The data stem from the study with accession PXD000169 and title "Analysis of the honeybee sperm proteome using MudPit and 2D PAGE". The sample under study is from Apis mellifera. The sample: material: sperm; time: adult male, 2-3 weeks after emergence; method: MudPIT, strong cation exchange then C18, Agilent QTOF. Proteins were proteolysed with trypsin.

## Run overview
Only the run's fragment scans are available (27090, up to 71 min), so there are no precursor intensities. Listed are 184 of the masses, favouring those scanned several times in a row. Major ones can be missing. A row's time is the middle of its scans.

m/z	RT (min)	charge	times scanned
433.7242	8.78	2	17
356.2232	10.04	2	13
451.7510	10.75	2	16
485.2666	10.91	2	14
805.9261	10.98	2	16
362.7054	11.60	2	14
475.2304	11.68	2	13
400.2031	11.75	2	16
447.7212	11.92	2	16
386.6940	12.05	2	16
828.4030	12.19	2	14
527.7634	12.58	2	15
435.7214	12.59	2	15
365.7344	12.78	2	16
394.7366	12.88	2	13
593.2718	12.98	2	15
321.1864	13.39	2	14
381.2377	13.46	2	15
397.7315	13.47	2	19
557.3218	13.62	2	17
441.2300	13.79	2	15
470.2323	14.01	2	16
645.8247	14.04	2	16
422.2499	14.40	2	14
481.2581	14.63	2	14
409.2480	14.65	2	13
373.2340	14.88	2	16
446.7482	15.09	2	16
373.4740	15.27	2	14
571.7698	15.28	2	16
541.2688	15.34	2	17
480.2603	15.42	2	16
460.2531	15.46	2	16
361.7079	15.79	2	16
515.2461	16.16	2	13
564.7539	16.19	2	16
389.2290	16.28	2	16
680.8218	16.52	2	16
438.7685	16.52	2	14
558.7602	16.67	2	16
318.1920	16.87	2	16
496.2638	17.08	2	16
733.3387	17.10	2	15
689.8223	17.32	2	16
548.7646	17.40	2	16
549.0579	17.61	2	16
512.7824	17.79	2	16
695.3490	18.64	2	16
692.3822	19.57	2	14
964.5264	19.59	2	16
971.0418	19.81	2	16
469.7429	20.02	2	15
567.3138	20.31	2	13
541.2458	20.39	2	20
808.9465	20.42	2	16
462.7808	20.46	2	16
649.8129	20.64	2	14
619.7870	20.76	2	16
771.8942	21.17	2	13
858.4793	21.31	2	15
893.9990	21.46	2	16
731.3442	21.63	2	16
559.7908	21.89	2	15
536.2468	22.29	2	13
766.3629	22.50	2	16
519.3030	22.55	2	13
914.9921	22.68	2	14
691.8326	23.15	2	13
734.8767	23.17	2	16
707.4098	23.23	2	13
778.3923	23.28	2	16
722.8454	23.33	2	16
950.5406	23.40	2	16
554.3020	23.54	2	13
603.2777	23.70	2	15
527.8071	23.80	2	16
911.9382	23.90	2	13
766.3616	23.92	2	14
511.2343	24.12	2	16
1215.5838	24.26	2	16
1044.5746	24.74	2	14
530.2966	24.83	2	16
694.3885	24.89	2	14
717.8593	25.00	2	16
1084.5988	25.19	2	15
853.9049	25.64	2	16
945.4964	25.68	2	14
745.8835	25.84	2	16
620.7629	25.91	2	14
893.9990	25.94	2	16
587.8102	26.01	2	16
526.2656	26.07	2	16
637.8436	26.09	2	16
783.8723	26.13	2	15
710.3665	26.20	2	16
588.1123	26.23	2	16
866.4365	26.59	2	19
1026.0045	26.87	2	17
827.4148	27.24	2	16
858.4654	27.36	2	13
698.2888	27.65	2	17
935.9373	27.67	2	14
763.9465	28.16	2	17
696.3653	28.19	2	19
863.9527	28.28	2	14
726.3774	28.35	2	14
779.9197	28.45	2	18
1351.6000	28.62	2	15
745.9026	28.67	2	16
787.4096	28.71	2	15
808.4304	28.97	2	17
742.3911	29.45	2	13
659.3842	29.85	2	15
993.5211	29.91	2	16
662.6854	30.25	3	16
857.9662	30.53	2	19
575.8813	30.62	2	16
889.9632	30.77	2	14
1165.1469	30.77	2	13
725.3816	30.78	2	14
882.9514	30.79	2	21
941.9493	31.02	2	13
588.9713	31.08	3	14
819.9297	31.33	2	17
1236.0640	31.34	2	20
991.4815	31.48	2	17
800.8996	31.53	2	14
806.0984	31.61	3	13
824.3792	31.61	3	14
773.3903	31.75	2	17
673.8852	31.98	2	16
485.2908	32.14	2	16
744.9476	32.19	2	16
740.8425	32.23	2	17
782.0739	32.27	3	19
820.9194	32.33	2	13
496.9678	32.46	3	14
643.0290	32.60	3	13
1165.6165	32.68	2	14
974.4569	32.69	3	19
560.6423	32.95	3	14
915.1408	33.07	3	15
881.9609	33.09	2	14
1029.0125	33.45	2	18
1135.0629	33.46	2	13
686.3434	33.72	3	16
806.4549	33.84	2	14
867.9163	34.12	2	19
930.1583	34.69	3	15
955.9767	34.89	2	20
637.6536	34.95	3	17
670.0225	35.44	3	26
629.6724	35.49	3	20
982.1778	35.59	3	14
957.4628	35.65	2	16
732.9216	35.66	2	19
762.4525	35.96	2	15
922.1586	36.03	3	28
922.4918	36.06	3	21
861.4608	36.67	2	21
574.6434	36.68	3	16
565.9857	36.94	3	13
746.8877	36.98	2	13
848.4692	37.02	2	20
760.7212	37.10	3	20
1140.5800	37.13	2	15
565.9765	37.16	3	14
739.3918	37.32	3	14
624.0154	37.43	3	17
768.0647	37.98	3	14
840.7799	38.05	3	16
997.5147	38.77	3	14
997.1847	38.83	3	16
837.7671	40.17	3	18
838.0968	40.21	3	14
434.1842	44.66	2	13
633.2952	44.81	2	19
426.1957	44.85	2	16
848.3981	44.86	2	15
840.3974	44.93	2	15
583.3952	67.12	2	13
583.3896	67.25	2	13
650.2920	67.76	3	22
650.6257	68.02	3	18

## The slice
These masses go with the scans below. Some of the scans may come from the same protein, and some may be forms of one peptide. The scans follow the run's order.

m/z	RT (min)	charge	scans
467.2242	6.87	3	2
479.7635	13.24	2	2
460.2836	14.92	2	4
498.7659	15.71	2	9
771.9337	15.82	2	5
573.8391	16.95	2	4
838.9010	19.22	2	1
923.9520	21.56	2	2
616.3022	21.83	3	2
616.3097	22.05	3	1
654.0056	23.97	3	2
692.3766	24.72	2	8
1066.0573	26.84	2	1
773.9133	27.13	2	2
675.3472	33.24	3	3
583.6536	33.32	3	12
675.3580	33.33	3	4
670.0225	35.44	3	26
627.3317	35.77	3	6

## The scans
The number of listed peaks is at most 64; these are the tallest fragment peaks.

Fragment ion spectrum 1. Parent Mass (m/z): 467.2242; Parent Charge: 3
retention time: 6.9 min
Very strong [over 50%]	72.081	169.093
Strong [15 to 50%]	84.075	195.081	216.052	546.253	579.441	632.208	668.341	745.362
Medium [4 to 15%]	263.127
Match: no confident match

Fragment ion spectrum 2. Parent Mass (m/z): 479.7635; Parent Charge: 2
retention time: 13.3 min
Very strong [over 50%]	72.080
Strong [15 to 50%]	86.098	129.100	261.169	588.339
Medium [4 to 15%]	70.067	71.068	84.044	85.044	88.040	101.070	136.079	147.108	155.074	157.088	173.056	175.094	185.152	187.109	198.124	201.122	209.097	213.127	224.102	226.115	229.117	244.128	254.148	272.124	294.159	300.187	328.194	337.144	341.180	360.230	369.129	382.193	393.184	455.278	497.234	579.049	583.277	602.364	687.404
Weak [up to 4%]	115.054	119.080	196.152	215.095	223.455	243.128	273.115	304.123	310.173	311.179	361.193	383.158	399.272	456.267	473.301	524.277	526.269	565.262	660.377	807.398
Match: DGVVDLVNK [99%]
Annotation: 72.08 imm(V), 86.10 imm(L/I), 88.04 a1, 129.10 y1-H2O, 147.11 y1, 173.06 b2, 201.12 int. DL-CO, 229.12 int. DL, 244.13 a3, 272.12 b3, 360.23 y3, 456.27 y4-NH3, 473.30 y4, 588.34 y5, 687.40 y6

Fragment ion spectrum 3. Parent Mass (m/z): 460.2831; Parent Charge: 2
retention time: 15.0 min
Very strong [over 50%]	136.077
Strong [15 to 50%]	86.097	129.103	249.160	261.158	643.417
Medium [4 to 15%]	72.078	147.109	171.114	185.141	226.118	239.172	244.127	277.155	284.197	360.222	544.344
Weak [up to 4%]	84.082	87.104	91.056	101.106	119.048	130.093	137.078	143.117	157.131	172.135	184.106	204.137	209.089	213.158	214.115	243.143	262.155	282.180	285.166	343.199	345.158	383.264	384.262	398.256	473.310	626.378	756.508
Match: YIVALVNK [99%]
Annotation: 72.08 imm(V), 84.08 imm(K-NH3), 86.10 imm(L/I), 101.11 imm(K), 129.10 y1-H2O, 136.08 imm(Y), 137.08 imm(Y) iso1, 143.12 int. VA-CO, 147.11 y1, 171.11 int. VA, 213.16 int. IV, 214.12 int. VN, 243.14 y2-H2O, 244.13 y2-NH3, 249.16 a2, 261.16 y2, 277.16 b2, 284.20 int. IVA, 343.20 y3-NH3, 360.22 y3, 383.26 int. VALV, 473.31 y4, 544.34 y5, 626.38 y6-NH3, 643.42 y6, 756.51 y7

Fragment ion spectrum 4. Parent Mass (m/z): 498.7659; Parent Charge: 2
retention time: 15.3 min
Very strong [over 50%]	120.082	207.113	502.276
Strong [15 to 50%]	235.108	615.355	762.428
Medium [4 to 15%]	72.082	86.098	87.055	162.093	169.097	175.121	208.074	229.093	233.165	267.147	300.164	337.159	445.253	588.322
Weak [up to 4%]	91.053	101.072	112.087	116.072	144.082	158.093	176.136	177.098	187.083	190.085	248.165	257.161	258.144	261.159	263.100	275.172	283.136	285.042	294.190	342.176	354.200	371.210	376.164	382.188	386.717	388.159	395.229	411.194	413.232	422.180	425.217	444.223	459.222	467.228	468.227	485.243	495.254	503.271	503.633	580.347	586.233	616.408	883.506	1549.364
Match: SFFIGGNVR [99%]
Annotation: 72.08 imm(V), 86.10 imm(L/I), 87.06 imm(N), 112.09 imm(R-NH3), 120.08 imm(F), 158.09 y1-NH3, 175.12 y1, 207.11 a2, 229.09 int. GGN, 233.17 int. FI-CO, 235.11 b2, 257.16 y2-NH3, 261.16 int. FI, 342.18 int. IGGN, 371.21 y3-NH3, 445.25 y4, 485.24 y5-NH3, 495.25 b4, 502.28 y5, 503.27 y5 iso1, 615.36 y6, 762.43 y7

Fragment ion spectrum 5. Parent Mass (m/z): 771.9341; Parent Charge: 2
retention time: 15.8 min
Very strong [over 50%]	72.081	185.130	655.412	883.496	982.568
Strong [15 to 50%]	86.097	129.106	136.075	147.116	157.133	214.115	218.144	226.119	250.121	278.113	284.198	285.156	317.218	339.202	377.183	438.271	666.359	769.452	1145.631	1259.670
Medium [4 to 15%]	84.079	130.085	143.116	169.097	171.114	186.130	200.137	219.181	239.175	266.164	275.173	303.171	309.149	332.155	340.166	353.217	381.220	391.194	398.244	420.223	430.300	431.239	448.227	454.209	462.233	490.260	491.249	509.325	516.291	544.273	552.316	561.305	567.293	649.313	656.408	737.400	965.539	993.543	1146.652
Match: LAVNYVNNPQIVAK [99%]
Annotation: 72.08 imm(V), 84.08 imm(K-NH3), 86.10 imm(L/I), 129.11 y1-H2O, 130.09 y1-NH3, 136.08 imm(Y), 143.12 int. AV-CO, 147.12 y1, 157.13 a2, 171.11 int. AV, 185.13 b2, 186.13 b2 iso1, 200.14 y2-H2O, 214.12 int. VN, 218.14 y2, 226.12 int. PQ, 250.12 int. NY-CO, 278.11 int. NY, 284.20 b3, 285.16 int. AVN, 317.22 y3, 339.20 int. PQI, 340.17 int. NPQ, 377.18 int. VNY, 381.22 b4-NH3, 398.24 b4, 430.30 y4, 438.27 int. PQIV, 454.21 int. NNPQ, 544.27 b5-NH3, 561.31 b5, 655.41 y6, 656.41 y6 iso1, 769.45 y7, 883.50 y8, 965.54 y9-NH3, 982.57 y9, 1145.63 y10, 1146.65 y10 iso1, 1259.67 y11

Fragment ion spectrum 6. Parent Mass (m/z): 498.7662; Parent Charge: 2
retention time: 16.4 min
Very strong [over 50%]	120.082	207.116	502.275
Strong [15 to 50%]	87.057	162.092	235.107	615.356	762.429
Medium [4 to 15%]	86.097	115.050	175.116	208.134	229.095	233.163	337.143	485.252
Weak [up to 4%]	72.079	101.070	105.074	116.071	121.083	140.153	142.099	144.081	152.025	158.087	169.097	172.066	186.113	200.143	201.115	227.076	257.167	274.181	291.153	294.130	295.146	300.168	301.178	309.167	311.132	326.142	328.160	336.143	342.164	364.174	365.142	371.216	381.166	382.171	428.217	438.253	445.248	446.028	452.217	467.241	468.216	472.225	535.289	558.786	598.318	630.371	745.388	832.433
The same precursor as scan 4. Recurring here: scan 4's b2, y1, y4, y5, y6 and y7.
Match: SFFIGGNVR [99%]
Annotation: 72.08 imm(V), 86.10 imm(L/I), 87.06 imm(N), 115.05 int. GG, 120.08 imm(F), 121.08 imm(F) iso1, 158.09 y1-NH3, 175.12 y1, 207.12 a2, 229.10 int. GGN, 235.11 b2, 257.17 y2-NH3, 274.18 y2, 295.15 int. FF, 328.16 int. GGNV, 364.17 b3-H2O, 371.22 y3-NH3, 382.17 b3, 428.22 y4-NH3, 445.25 y4, 485.25 y5-NH3, 502.28 y5, 598.32 y6-NH3, 615.36 y6, 745.39 y7-NH3, 762.43 y7

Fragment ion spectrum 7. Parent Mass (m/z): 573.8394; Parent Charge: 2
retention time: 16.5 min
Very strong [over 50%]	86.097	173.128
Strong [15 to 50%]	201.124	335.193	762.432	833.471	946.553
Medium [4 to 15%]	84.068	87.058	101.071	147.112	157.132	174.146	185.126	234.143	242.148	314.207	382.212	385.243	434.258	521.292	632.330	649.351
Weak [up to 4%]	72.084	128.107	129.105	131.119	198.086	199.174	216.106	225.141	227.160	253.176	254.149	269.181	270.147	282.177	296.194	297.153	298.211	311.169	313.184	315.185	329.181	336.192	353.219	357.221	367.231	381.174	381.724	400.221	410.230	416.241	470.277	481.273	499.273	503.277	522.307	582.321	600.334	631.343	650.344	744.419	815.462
Match: SIIALQSVTSK [99%]
Annotation: 86.10 imm(L/I), 101.07 imm(Q), 129.11 y1-H2O, 147.11 y1, 157.13 int. IA-CO, 173.13 a2, 185.13 int. IA, 201.12 b2, 234.14 y2, 242.15 int. LQ, 296.19 b3-H2O, 298.21 int. IIA, 311.17 int. LQS-H2O, 313.18 int. ALQ, 314.21 b3, 329.18 int. LQS, 335.19 y3, 336.19 y3 iso1, 367.23 b4-H2O, 381.72 y7^2, 385.24 b4, 400.22 int. ALQS, 416.24 y4-H2O, 434.26 y4, 503.28 y5-H2O, 521.29 y5, 631.34 y6-H2O, 632.33 y6-NH3, 649.35 y6, 650.34 y6 iso1, 744.42 y7-H2O, 762.43 y7, 815.46 y8-H2O, 833.47 y8, 946.55 y9

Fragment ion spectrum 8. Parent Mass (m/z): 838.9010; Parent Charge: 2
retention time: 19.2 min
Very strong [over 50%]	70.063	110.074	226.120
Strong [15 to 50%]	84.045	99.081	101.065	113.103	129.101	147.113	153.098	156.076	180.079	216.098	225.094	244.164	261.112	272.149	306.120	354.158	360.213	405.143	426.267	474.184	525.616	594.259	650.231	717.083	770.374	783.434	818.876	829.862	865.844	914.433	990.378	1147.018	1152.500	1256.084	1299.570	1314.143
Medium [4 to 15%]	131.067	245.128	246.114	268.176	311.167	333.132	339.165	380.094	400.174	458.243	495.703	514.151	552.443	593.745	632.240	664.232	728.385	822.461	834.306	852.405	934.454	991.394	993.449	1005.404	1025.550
Match: HSEMFSDGVVDLVNK [99%]
Annotation: 84.05 imm(E-H2O), 110.07 imm(H), 129.10 y1-H2O, 147.11 y1, 225.09 b2, 360.21 y3, 495.70 b9^2, 593.75 b11-H2O^2, 632.24 b5, 770.37 y14^2, 829.86 p-H2O^2, 834.31 b7, 990.38 b9, 991.39 b9 iso1, 1299.57 b12-H2O

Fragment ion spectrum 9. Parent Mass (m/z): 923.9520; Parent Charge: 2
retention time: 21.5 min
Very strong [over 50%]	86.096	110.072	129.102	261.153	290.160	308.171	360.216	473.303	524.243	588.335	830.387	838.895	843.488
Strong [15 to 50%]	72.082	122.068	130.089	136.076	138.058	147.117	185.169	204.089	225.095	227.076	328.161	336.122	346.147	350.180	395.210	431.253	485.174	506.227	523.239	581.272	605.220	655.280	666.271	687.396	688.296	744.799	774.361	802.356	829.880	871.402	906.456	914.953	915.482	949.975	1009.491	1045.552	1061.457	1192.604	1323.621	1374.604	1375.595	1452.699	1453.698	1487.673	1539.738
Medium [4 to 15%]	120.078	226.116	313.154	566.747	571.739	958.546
Compared with scan 8, the neutral mass is about 170.10 Da heavier. Shared peaks include scan 8's y1 and y3. Moved by the same mass: scan 8's b5 to 802.36 (b7 here).
Match: GIHSEMFSDGVVDLVNK [99%]
Annotation: 72.08 imm(V), 86.10 imm(L/I), 110.07 imm(H), 120.08 imm(F), 129.10 y1-H2O, 130.09 y1-NH3, 147.12 y1, 225.10 int. HS, 261.15 y2, 290.16 b3-H2O, 308.17 b3, 360.22 y3, 395.21 b4, 473.30 y4, 485.17 int. HSEM, 506.23 b5-H2O, 524.24 b5, 571.74 b11-H2O^2, 588.34 y5, 655.28 b6, 687.40 y6, 774.36 a7, 802.36 b7, 829.88 y15-H2O^2, 830.39 y15-NH3^2, 838.90 y15^2, 843.49 y8, 871.40 b8-H2O, 914.95 p-H2O^2, 958.55 y9, 1045.55 y10, 1061.46 b10, 1192.60 y11, 1323.62 y12, 1374.60 b13, 1375.60 b13 iso1, 1452.70 y13, 1453.70 y13 iso1, 1487.67 b14, 1539.74 y14

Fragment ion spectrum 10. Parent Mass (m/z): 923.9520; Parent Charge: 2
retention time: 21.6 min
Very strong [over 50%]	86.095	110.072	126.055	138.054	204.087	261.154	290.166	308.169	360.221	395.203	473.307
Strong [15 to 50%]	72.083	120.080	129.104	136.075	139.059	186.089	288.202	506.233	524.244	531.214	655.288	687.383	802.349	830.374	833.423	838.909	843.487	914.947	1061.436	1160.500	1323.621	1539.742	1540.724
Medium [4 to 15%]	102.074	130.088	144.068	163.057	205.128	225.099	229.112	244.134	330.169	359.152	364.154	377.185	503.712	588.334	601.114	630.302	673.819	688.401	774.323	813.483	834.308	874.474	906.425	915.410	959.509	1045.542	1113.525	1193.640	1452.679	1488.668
The same precursor as scan 9 and at about the same time. Recurring here: scan 9's y5, y6, y8, y10, y12, y13, y14 and y15^2.
Match: GIHSEMFSDGVVDLVNK [99%]
Annotation: 72.08 imm(V), 86.10 imm(L/I), 110.07 imm(H), 120.08 imm(F), 129.10 y1-H2O, 130.09 y1-NH3, 225.10 int. HS, 244.13 y2-NH3, 261.15 y2, 290.17 b3-H2O, 308.17 b3, 359.15 int. SDGV, 360.22 y3, 377.19 b4-H2O, 395.20 b4, 473.31 y4, 506.23 b5-H2O, 524.24 b5, 531.21 b10^2, 588.33 y5, 630.30 b12^2, 655.29 b6, 687.38 y6, 802.35 b7, 830.37 y15-NH3^2, 838.91 y15^2, 843.49 y8, 914.95 p-H2O^2, 1045.54 y10, 1061.44 b10, 1160.50 b11, 1323.62 y12, 1452.68 y13, 1539.74 y14, 1540.72 y14 iso1

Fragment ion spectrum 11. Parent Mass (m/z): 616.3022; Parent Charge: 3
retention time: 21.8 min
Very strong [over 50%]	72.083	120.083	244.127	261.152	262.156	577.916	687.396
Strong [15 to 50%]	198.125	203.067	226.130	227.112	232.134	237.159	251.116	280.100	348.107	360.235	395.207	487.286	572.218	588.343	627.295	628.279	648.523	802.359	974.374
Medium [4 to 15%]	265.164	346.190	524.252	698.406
The same neutral mass as scan 9, at another charge and at about the same time. Shared peaks include scan 9's b4, b5, b7, y2, y5 and y6.
Match: GIHSEMFSDGVVDLVNK [99%]
Annotation: 72.08 imm(V), 120.08 imm(F), 203.07 int. SD, 237.16 y4^2, 244.13 y2-NH3, 261.15 y2, 360.24 y3, 395.21 b4, 524.25 b5, 588.34 y5, 687.40 y6, 802.36 b7

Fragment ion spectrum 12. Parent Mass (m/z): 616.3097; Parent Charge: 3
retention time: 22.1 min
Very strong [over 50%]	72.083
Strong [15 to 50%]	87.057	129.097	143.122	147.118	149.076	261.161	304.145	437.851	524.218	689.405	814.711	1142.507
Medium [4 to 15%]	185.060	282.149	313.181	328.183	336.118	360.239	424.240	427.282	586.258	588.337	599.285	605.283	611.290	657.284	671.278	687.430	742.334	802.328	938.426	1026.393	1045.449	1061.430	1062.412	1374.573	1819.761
Same neutral mass as scan 9, at another charge. The peaks in common include scan 9's y1, y2 and y5.
Match: GIHSEMFSDGVVDLVNK [85%]
Annotation: 72.08 imm(V), 87.06 imm(N), 143.12 a2, 147.12 y1, 261.16 y2, 328.18 int. VDL, 588.34 y5, 687.43 y6, 802.33 b7, 1061.43 b10, 1142.51 b11-H2O, 1374.57 b13

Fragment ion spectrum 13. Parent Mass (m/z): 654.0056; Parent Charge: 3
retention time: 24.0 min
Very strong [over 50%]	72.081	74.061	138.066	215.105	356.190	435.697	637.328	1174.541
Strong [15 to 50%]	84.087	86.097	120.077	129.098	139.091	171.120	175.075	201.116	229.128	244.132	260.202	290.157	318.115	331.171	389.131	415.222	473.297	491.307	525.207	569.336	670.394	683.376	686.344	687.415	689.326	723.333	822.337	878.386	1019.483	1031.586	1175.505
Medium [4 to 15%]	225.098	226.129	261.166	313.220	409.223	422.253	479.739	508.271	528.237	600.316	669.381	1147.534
Relative to scan 12, this peptide measures about 113.09 Da heavier. Shared peaks include scan 12's y2 and y6. Moved by the same mass: that scan's b10 to 1174.54 (b11 here).
Match: LGIHSEMFSDGVVDLVNK [80%]
Annotation: 72.08 imm(V), 74.06 y1^2, 86.10 imm(L/I), 171.12 b2, 244.13 y2-NH3, 261.17 y2, 422.25 y8^2, 473.30 y4, 508.27 b5, 637.33 b6, 669.38 y6-H2O, 670.39 y6-NH3, 687.42 y6, 1174.54 b11

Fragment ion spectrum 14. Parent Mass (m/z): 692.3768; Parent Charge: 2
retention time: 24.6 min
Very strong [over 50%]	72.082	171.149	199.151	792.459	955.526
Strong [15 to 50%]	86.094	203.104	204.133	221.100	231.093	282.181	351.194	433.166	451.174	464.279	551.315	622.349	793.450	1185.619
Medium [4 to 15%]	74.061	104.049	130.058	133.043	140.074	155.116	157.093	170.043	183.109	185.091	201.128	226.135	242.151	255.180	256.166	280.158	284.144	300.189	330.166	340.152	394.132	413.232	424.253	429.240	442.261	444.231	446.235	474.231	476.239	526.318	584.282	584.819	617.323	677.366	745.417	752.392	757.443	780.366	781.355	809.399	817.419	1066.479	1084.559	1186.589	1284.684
Match: VVTEYGIASLFGK [99%]
Annotation: 72.08 imm(V), 74.06 imm(T), 86.09 imm(L/I), 171.15 a2, 203.10 int. TE-CO, 204.13 y2, 231.09 int. TE, 242.15 int. GIA, 282.18 b3-H2O, 300.19 b3, 330.17 int. VTE, 351.19 y3, 429.24 b4, 451.17 int. TEYG, 464.28 y4, 551.32 y5, 622.35 y6, 792.46 y8, 793.45 y8 iso1, 955.53 y9, 1084.56 y10, 1185.62 y11, 1284.68 y12

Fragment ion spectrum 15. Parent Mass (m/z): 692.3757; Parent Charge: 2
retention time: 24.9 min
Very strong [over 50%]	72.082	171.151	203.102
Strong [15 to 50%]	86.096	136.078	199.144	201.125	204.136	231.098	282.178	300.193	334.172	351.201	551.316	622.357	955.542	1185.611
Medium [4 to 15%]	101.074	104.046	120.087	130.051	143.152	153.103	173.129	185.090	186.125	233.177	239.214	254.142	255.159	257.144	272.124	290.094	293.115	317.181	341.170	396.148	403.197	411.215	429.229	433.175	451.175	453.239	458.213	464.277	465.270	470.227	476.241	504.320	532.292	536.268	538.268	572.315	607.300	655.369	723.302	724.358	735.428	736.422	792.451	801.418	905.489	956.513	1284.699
The same precursor as scan 14 and at about the same time. Shared peaks include that scan's y3, y4, y5, y6, y8, y9, y11 and y12.
Match: VVTEYGIASLFGK [99%]
Annotation: 72.08 imm(V), 86.10 imm(L/I), 136.08 imm(Y), 171.15 a2, 173.13 int. VT-CO, 186.13 y2-H2O, 199.14 b2, 201.13 int. VT, 203.10 int. TE-CO, 204.14 y2, 231.10 int. TE, 282.18 b3-H2O, 293.12 int. EY, 300.19 b3, 334.17 y3-NH3, 351.20 y3, 411.22 b4-H2O, 429.23 b4, 451.18 int. TEYG, 464.28 y4, 551.32 y5, 622.36 y6, 735.43 y7, 736.42 y7 iso1, 792.45 y8, 955.54 y9, 1185.61 y11, 1284.70 y12

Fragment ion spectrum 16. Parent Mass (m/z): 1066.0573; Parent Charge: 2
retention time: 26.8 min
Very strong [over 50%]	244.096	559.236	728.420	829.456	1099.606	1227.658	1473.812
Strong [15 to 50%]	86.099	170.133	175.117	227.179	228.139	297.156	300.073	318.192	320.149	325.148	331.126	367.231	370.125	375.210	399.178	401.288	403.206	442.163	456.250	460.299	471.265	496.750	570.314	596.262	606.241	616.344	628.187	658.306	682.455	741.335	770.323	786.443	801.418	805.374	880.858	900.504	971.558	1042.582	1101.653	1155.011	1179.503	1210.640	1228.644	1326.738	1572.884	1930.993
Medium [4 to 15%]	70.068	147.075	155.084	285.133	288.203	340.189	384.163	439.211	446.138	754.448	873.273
Match: DSDQLVFVQGAAATPTELLR [99%]
Annotation: 70.07 imm(P), 86.10 imm(L/I), 175.12 y1, 227.18 int. LL, 244.10 int. DQ, 288.20 y2, 300.07 b3-H2O, 331.13 int. SDQ, 401.29 y3, 446.14 b4, 456.25 int. DQLV, 559.24 b5, 658.31 b6, 728.42 y6, 805.37 b7, 829.46 y7, 900.50 y8, 971.56 y9, 1042.58 y10, 1099.61 y11, 1210.64 y12-NH3, 1227.66 y12, 1228.64 y12 iso1, 1326.74 y13, 1473.81 y14, 1572.88 y15

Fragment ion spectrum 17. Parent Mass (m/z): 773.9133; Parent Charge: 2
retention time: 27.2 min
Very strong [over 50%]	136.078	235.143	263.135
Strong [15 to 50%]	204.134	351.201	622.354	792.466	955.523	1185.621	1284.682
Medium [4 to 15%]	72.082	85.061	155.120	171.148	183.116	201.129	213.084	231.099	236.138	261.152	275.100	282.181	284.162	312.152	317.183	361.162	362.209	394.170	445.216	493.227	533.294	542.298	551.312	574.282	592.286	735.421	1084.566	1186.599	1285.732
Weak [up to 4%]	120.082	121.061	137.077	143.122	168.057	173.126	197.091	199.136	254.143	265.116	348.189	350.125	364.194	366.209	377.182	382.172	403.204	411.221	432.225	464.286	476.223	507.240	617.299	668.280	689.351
Compared with scan 14, the neutral mass is about 163.07 Da heavier. The peaks in common include scan 14's y4, y5, y6, y8, y9, y10, y11 and y12.
Match: YVVTEYGIASLFGK [99%]
Annotation: 72.08 imm(V), 120.08 imm(F), 136.08 imm(Y), 204.13 y2, 213.08 int. TE-H2O, 231.10 int. TE, 235.14 a2, 263.14 b2, 348.19 int. SLF, 351.20 y3, 362.21 b3, 464.29 y4, 493.23 int. VTEY, 533.29 y5-H2O, 551.31 y5, 574.28 b5-H2O, 592.29 b5, 622.35 y6, 735.42 y7, 792.47 y8, 955.52 y9, 1084.57 y10, 1185.62 y11, 1284.68 y12

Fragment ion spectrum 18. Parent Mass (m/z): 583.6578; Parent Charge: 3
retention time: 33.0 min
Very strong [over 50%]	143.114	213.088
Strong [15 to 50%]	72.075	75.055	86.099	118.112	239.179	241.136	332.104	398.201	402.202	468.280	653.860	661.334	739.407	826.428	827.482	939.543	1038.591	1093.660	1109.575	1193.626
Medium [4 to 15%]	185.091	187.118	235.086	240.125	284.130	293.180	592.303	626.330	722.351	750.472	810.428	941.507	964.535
Match: GIGSIPDAVLSLLDNHK [90%]
Annotation: 86.10 imm(L/I), 143.11 a2, 398.20 y3, 626.33 y5, 661.33 y12^2, 722.35 y6-NH3, 739.41 y6, 810.43 b9, 826.43 y7, 939.54 y8, 1038.59 y9

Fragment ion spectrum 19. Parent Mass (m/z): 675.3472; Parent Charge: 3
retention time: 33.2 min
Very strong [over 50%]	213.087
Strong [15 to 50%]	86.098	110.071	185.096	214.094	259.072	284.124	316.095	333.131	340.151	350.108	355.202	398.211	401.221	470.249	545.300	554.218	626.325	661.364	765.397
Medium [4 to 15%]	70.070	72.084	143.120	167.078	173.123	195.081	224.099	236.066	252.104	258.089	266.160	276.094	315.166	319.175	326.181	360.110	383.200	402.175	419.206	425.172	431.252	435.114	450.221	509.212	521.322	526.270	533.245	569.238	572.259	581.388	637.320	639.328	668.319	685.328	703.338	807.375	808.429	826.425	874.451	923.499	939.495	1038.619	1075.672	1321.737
Against scan 18, the neutral mass is about 275.07 Da heavier. Shared peaks include scan 18's y3, y5 and y7.
Match: QM(+15.99)GIGSIPDAVLSLLDNHK [85%]
Annotation: 86.10 imm(L/I), 110.07 imm(H), 258.09 b2-H2O, 259.07 b2-NH3, 266.16 y2-H2O, 276.09 b2, 284.12 int. PDA, 315.17 int. GIGS, 316.10 b3-NH3, 333.13 b3, 398.21 y3, 470.25 y8^2, 572.26 b6-H2O, 626.33 y5, 661.36 y12^2, 685.33 b7-H2O, 703.34 b7, 808.43 y7-H2O, 826.43 y7, 939.50 y8, 1038.62 y9, 1321.74 y12

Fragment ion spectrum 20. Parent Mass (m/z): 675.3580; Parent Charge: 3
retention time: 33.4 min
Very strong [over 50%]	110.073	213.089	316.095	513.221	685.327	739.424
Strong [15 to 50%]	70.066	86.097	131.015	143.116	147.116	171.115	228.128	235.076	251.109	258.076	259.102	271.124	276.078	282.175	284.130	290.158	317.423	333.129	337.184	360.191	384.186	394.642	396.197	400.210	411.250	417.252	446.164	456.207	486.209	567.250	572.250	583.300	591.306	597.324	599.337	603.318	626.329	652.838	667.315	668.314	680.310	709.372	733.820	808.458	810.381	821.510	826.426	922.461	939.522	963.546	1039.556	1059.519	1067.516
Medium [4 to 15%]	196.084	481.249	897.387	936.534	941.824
Same precursor as scan 19 and at about the same time. Recurring here: that scan's b3, y5 and y7.
Match: QM(+15.99)GIGSIPDAVLSLLDNHK [80%]
Annotation: 70.07 imm(P), 86.10 imm(L/I), 110.07 imm(H), 147.12 y1, 284.13 int. PDA, 316.10 b3-NH3, 333.13 b3, 486.21 b5-NH3, 513.22 y4, 572.25 b6-H2O, 626.33 y5, 652.84 y12-NH3^2, 685.33 b7-H2O, 709.37 y13-NH3^2, 739.42 y6, 808.46 y7-H2O, 826.43 y7, 897.39 b9-H2O, 922.46 b10-CH4SO, 939.52 y8, 1067.52 b11-H2O

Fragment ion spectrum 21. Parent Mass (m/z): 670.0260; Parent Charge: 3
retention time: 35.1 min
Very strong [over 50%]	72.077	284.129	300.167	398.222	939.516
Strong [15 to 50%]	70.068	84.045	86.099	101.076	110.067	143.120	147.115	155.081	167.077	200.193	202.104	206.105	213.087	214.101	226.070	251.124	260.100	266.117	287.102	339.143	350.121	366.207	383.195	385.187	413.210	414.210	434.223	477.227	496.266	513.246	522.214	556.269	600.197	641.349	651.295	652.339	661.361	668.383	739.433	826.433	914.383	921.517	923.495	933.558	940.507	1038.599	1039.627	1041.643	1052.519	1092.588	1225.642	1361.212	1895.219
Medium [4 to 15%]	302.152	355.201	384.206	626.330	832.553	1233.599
Against scan 19, the neutral mass is about 15.96 Da lighter. The peaks in common include scan 19's y5, y7, y8, y9 and y12^2.
Match: QMGIGSIPDAVLSLLDNHK [99%]
Annotation: 70.07 imm(P), 84.05 imm(Q-NH3), 86.10 imm(L/I), 147.12 y1, 260.10 b2, 284.13 int. PDA, 302.15 int. MGI, 355.20 int. GSIP, 383.20 int. PDAV, 398.22 y3, 413.21 int. SIPD, 513.25 y4, 556.27 b6-H2O, 626.33 y5, 652.34 y12-H2O^2, 661.36 y12^2, 739.43 y6, 826.43 y7, 921.52 y8-H2O, 939.52 y8, 940.51 y18^2, 1038.60 y9, 1052.52 b11-NH3, 1092.59 y10-NH3

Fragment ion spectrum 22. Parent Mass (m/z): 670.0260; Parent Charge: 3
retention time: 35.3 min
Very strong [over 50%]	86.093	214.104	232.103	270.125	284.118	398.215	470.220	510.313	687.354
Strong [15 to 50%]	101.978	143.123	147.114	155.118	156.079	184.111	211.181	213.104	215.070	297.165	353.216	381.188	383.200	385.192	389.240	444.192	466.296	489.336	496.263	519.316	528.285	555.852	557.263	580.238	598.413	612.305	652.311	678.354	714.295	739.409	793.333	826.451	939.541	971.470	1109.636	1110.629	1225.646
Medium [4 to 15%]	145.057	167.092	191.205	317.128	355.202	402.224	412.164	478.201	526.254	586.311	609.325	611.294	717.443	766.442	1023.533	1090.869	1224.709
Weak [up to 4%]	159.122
Same precursor as scan 21 and at about the same time. The peaks in common include that scan's y1, y3 and y7.
Match: QMGIGSIPDAVLSLLDNHK [90%]
Annotation: 147.11 y1, 317.13 b3, 355.20 int. GSIP, 381.19 y3-NH3, 383.20 int. PDAV, 398.22 y3, 470.22 b5-NH3, 609.33 y5-NH3, 687.35 b7, 739.41 y6, 826.45 y7, 939.54 y8, 1109.64 y10, 1110.63 y10 iso1, 1224.71 y11

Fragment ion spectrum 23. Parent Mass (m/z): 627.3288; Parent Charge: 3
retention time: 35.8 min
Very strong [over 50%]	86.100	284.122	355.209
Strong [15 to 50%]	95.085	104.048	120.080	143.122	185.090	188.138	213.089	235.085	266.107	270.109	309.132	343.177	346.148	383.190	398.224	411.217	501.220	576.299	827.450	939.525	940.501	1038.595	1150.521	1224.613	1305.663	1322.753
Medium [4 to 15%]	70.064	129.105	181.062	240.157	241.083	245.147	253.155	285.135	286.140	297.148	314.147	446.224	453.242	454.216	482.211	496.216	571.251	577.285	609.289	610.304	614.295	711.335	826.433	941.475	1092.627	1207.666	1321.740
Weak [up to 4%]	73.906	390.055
Relative to scan 21, this peptide measures about 128.09 Da lighter. The peaks in common include that scan's y3, y7, y8 and y9.
Match: MGIGSIPDAVLSLLDNHK [80%]
Annotation: 70.06 imm(P), 129.11 y1-H2O, 398.22 y3, 446.22 b5, 496.22 y4-NH3, 609.29 y5-NH3, 826.43 y7, 939.53 y8, 940.50 p^2, 941.48 b10, 1038.60 y9, 1092.63 y10-NH3, 1207.67 y11-NH3, 1224.61 y11, 1321.74 y12, 1322.75 y12 iso1

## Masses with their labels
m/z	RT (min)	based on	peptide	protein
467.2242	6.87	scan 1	not assigned	-
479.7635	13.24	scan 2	DGVVDLVNK	Uncharacterized protein LOC409180 isoform X1 (A0A7M7IMH5)
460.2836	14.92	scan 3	YIVALVNK	Uncharacterized protein LOC409180 isoform X1 (A0A7M7IMH5)
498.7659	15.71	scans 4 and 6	SFFIGGNVR	Uncharacterized protein LOC409180 isoform X1 (A0A7M7IMH5)
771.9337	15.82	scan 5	LAVNYVNNPQIVAK	Uncharacterized protein LOC409180 isoform X1 (A0A7M7IMH5)
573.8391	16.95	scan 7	SIIALQSVTSK	Uncharacterized protein LOC409180 isoform X1 (A0A7M7IMH5)
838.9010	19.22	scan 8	HSEMFSDGVVDLVNK	Uncharacterized protein LOC409180 isoform X1 (A0A7M7IMH5)
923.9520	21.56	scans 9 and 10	GIHSEMFSDGVVDLVNK	Uncharacterized protein LOC409180 isoform X1 (A0A7M7IMH5)
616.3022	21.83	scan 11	GIHSEMFSDGVVDLVNK	Uncharacterized protein LOC409180 isoform X1 (A0A7M7IMH5)
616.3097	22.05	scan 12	GIHSEMFSDGVVDLVNK	Uncharacterized protein LOC409180 isoform X1 (A0A7M7IMH5)
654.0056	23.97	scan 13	LGIHSEMFSDGVVDLVNK (uncertain)	Uncharacterized protein LOC409180 isoform X1 (A0A7M7IMH5), if the peptide is right
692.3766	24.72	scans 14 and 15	VVTEYGIASLFGK	Uncharacterized protein LOC409180 isoform X1 (A0A7M7IMH5)
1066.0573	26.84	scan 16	DSDQLVFVQGAAATPTELLR	Uncharacterized protein LOC409180 isoform X1 (A0A7M7IMH5)
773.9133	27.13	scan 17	YVVTEYGIASLFGK	Uncharacterized protein LOC409180 isoform X1 (A0A7M7IMH5)
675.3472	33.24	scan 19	QM(+15.99)GIGSIPDAVLSLLDNHK	Uncharacterized protein LOC409180 isoform X1 (A0A7M7IMH5)
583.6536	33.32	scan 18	GIGSIPDAVLSLLDNHK	Uncharacterized protein LOC409180 isoform X1 (A0A7M7IMH5)
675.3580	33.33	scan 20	QM(+15.99)GIGSIPDAVLSLLDNHK (uncertain)	Uncharacterized protein LOC409180 isoform X1 (A0A7M7IMH5), if the peptide is right
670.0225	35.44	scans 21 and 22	QMGIGSIPDAVLSLLDNHK	Uncharacterized protein LOC409180 isoform X1 (A0A7M7IMH5)
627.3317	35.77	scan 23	MGIGSIPDAVLSLLDNHK (uncertain)	Uncharacterized protein LOC409180 isoform X1 (A0A7M7IMH5), if the peptide is right

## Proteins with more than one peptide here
- Scans 2, 3, 4, 5, 6, 7, 8, 9, 10, 11, 12, 14, 15, 16, 17, 18, 19, 21 and 22: 12 peptides of Uncharacterized protein LOC409180 isoform X1 (LOC409180, A0A7M7IMH5). These scans cover residues 64-83, 123-131, 194-201, 258-276, 279-295, 334-347, 399-409 and 433-446 of its 481 residues. Scans 13, 20 and 23 may belong here too.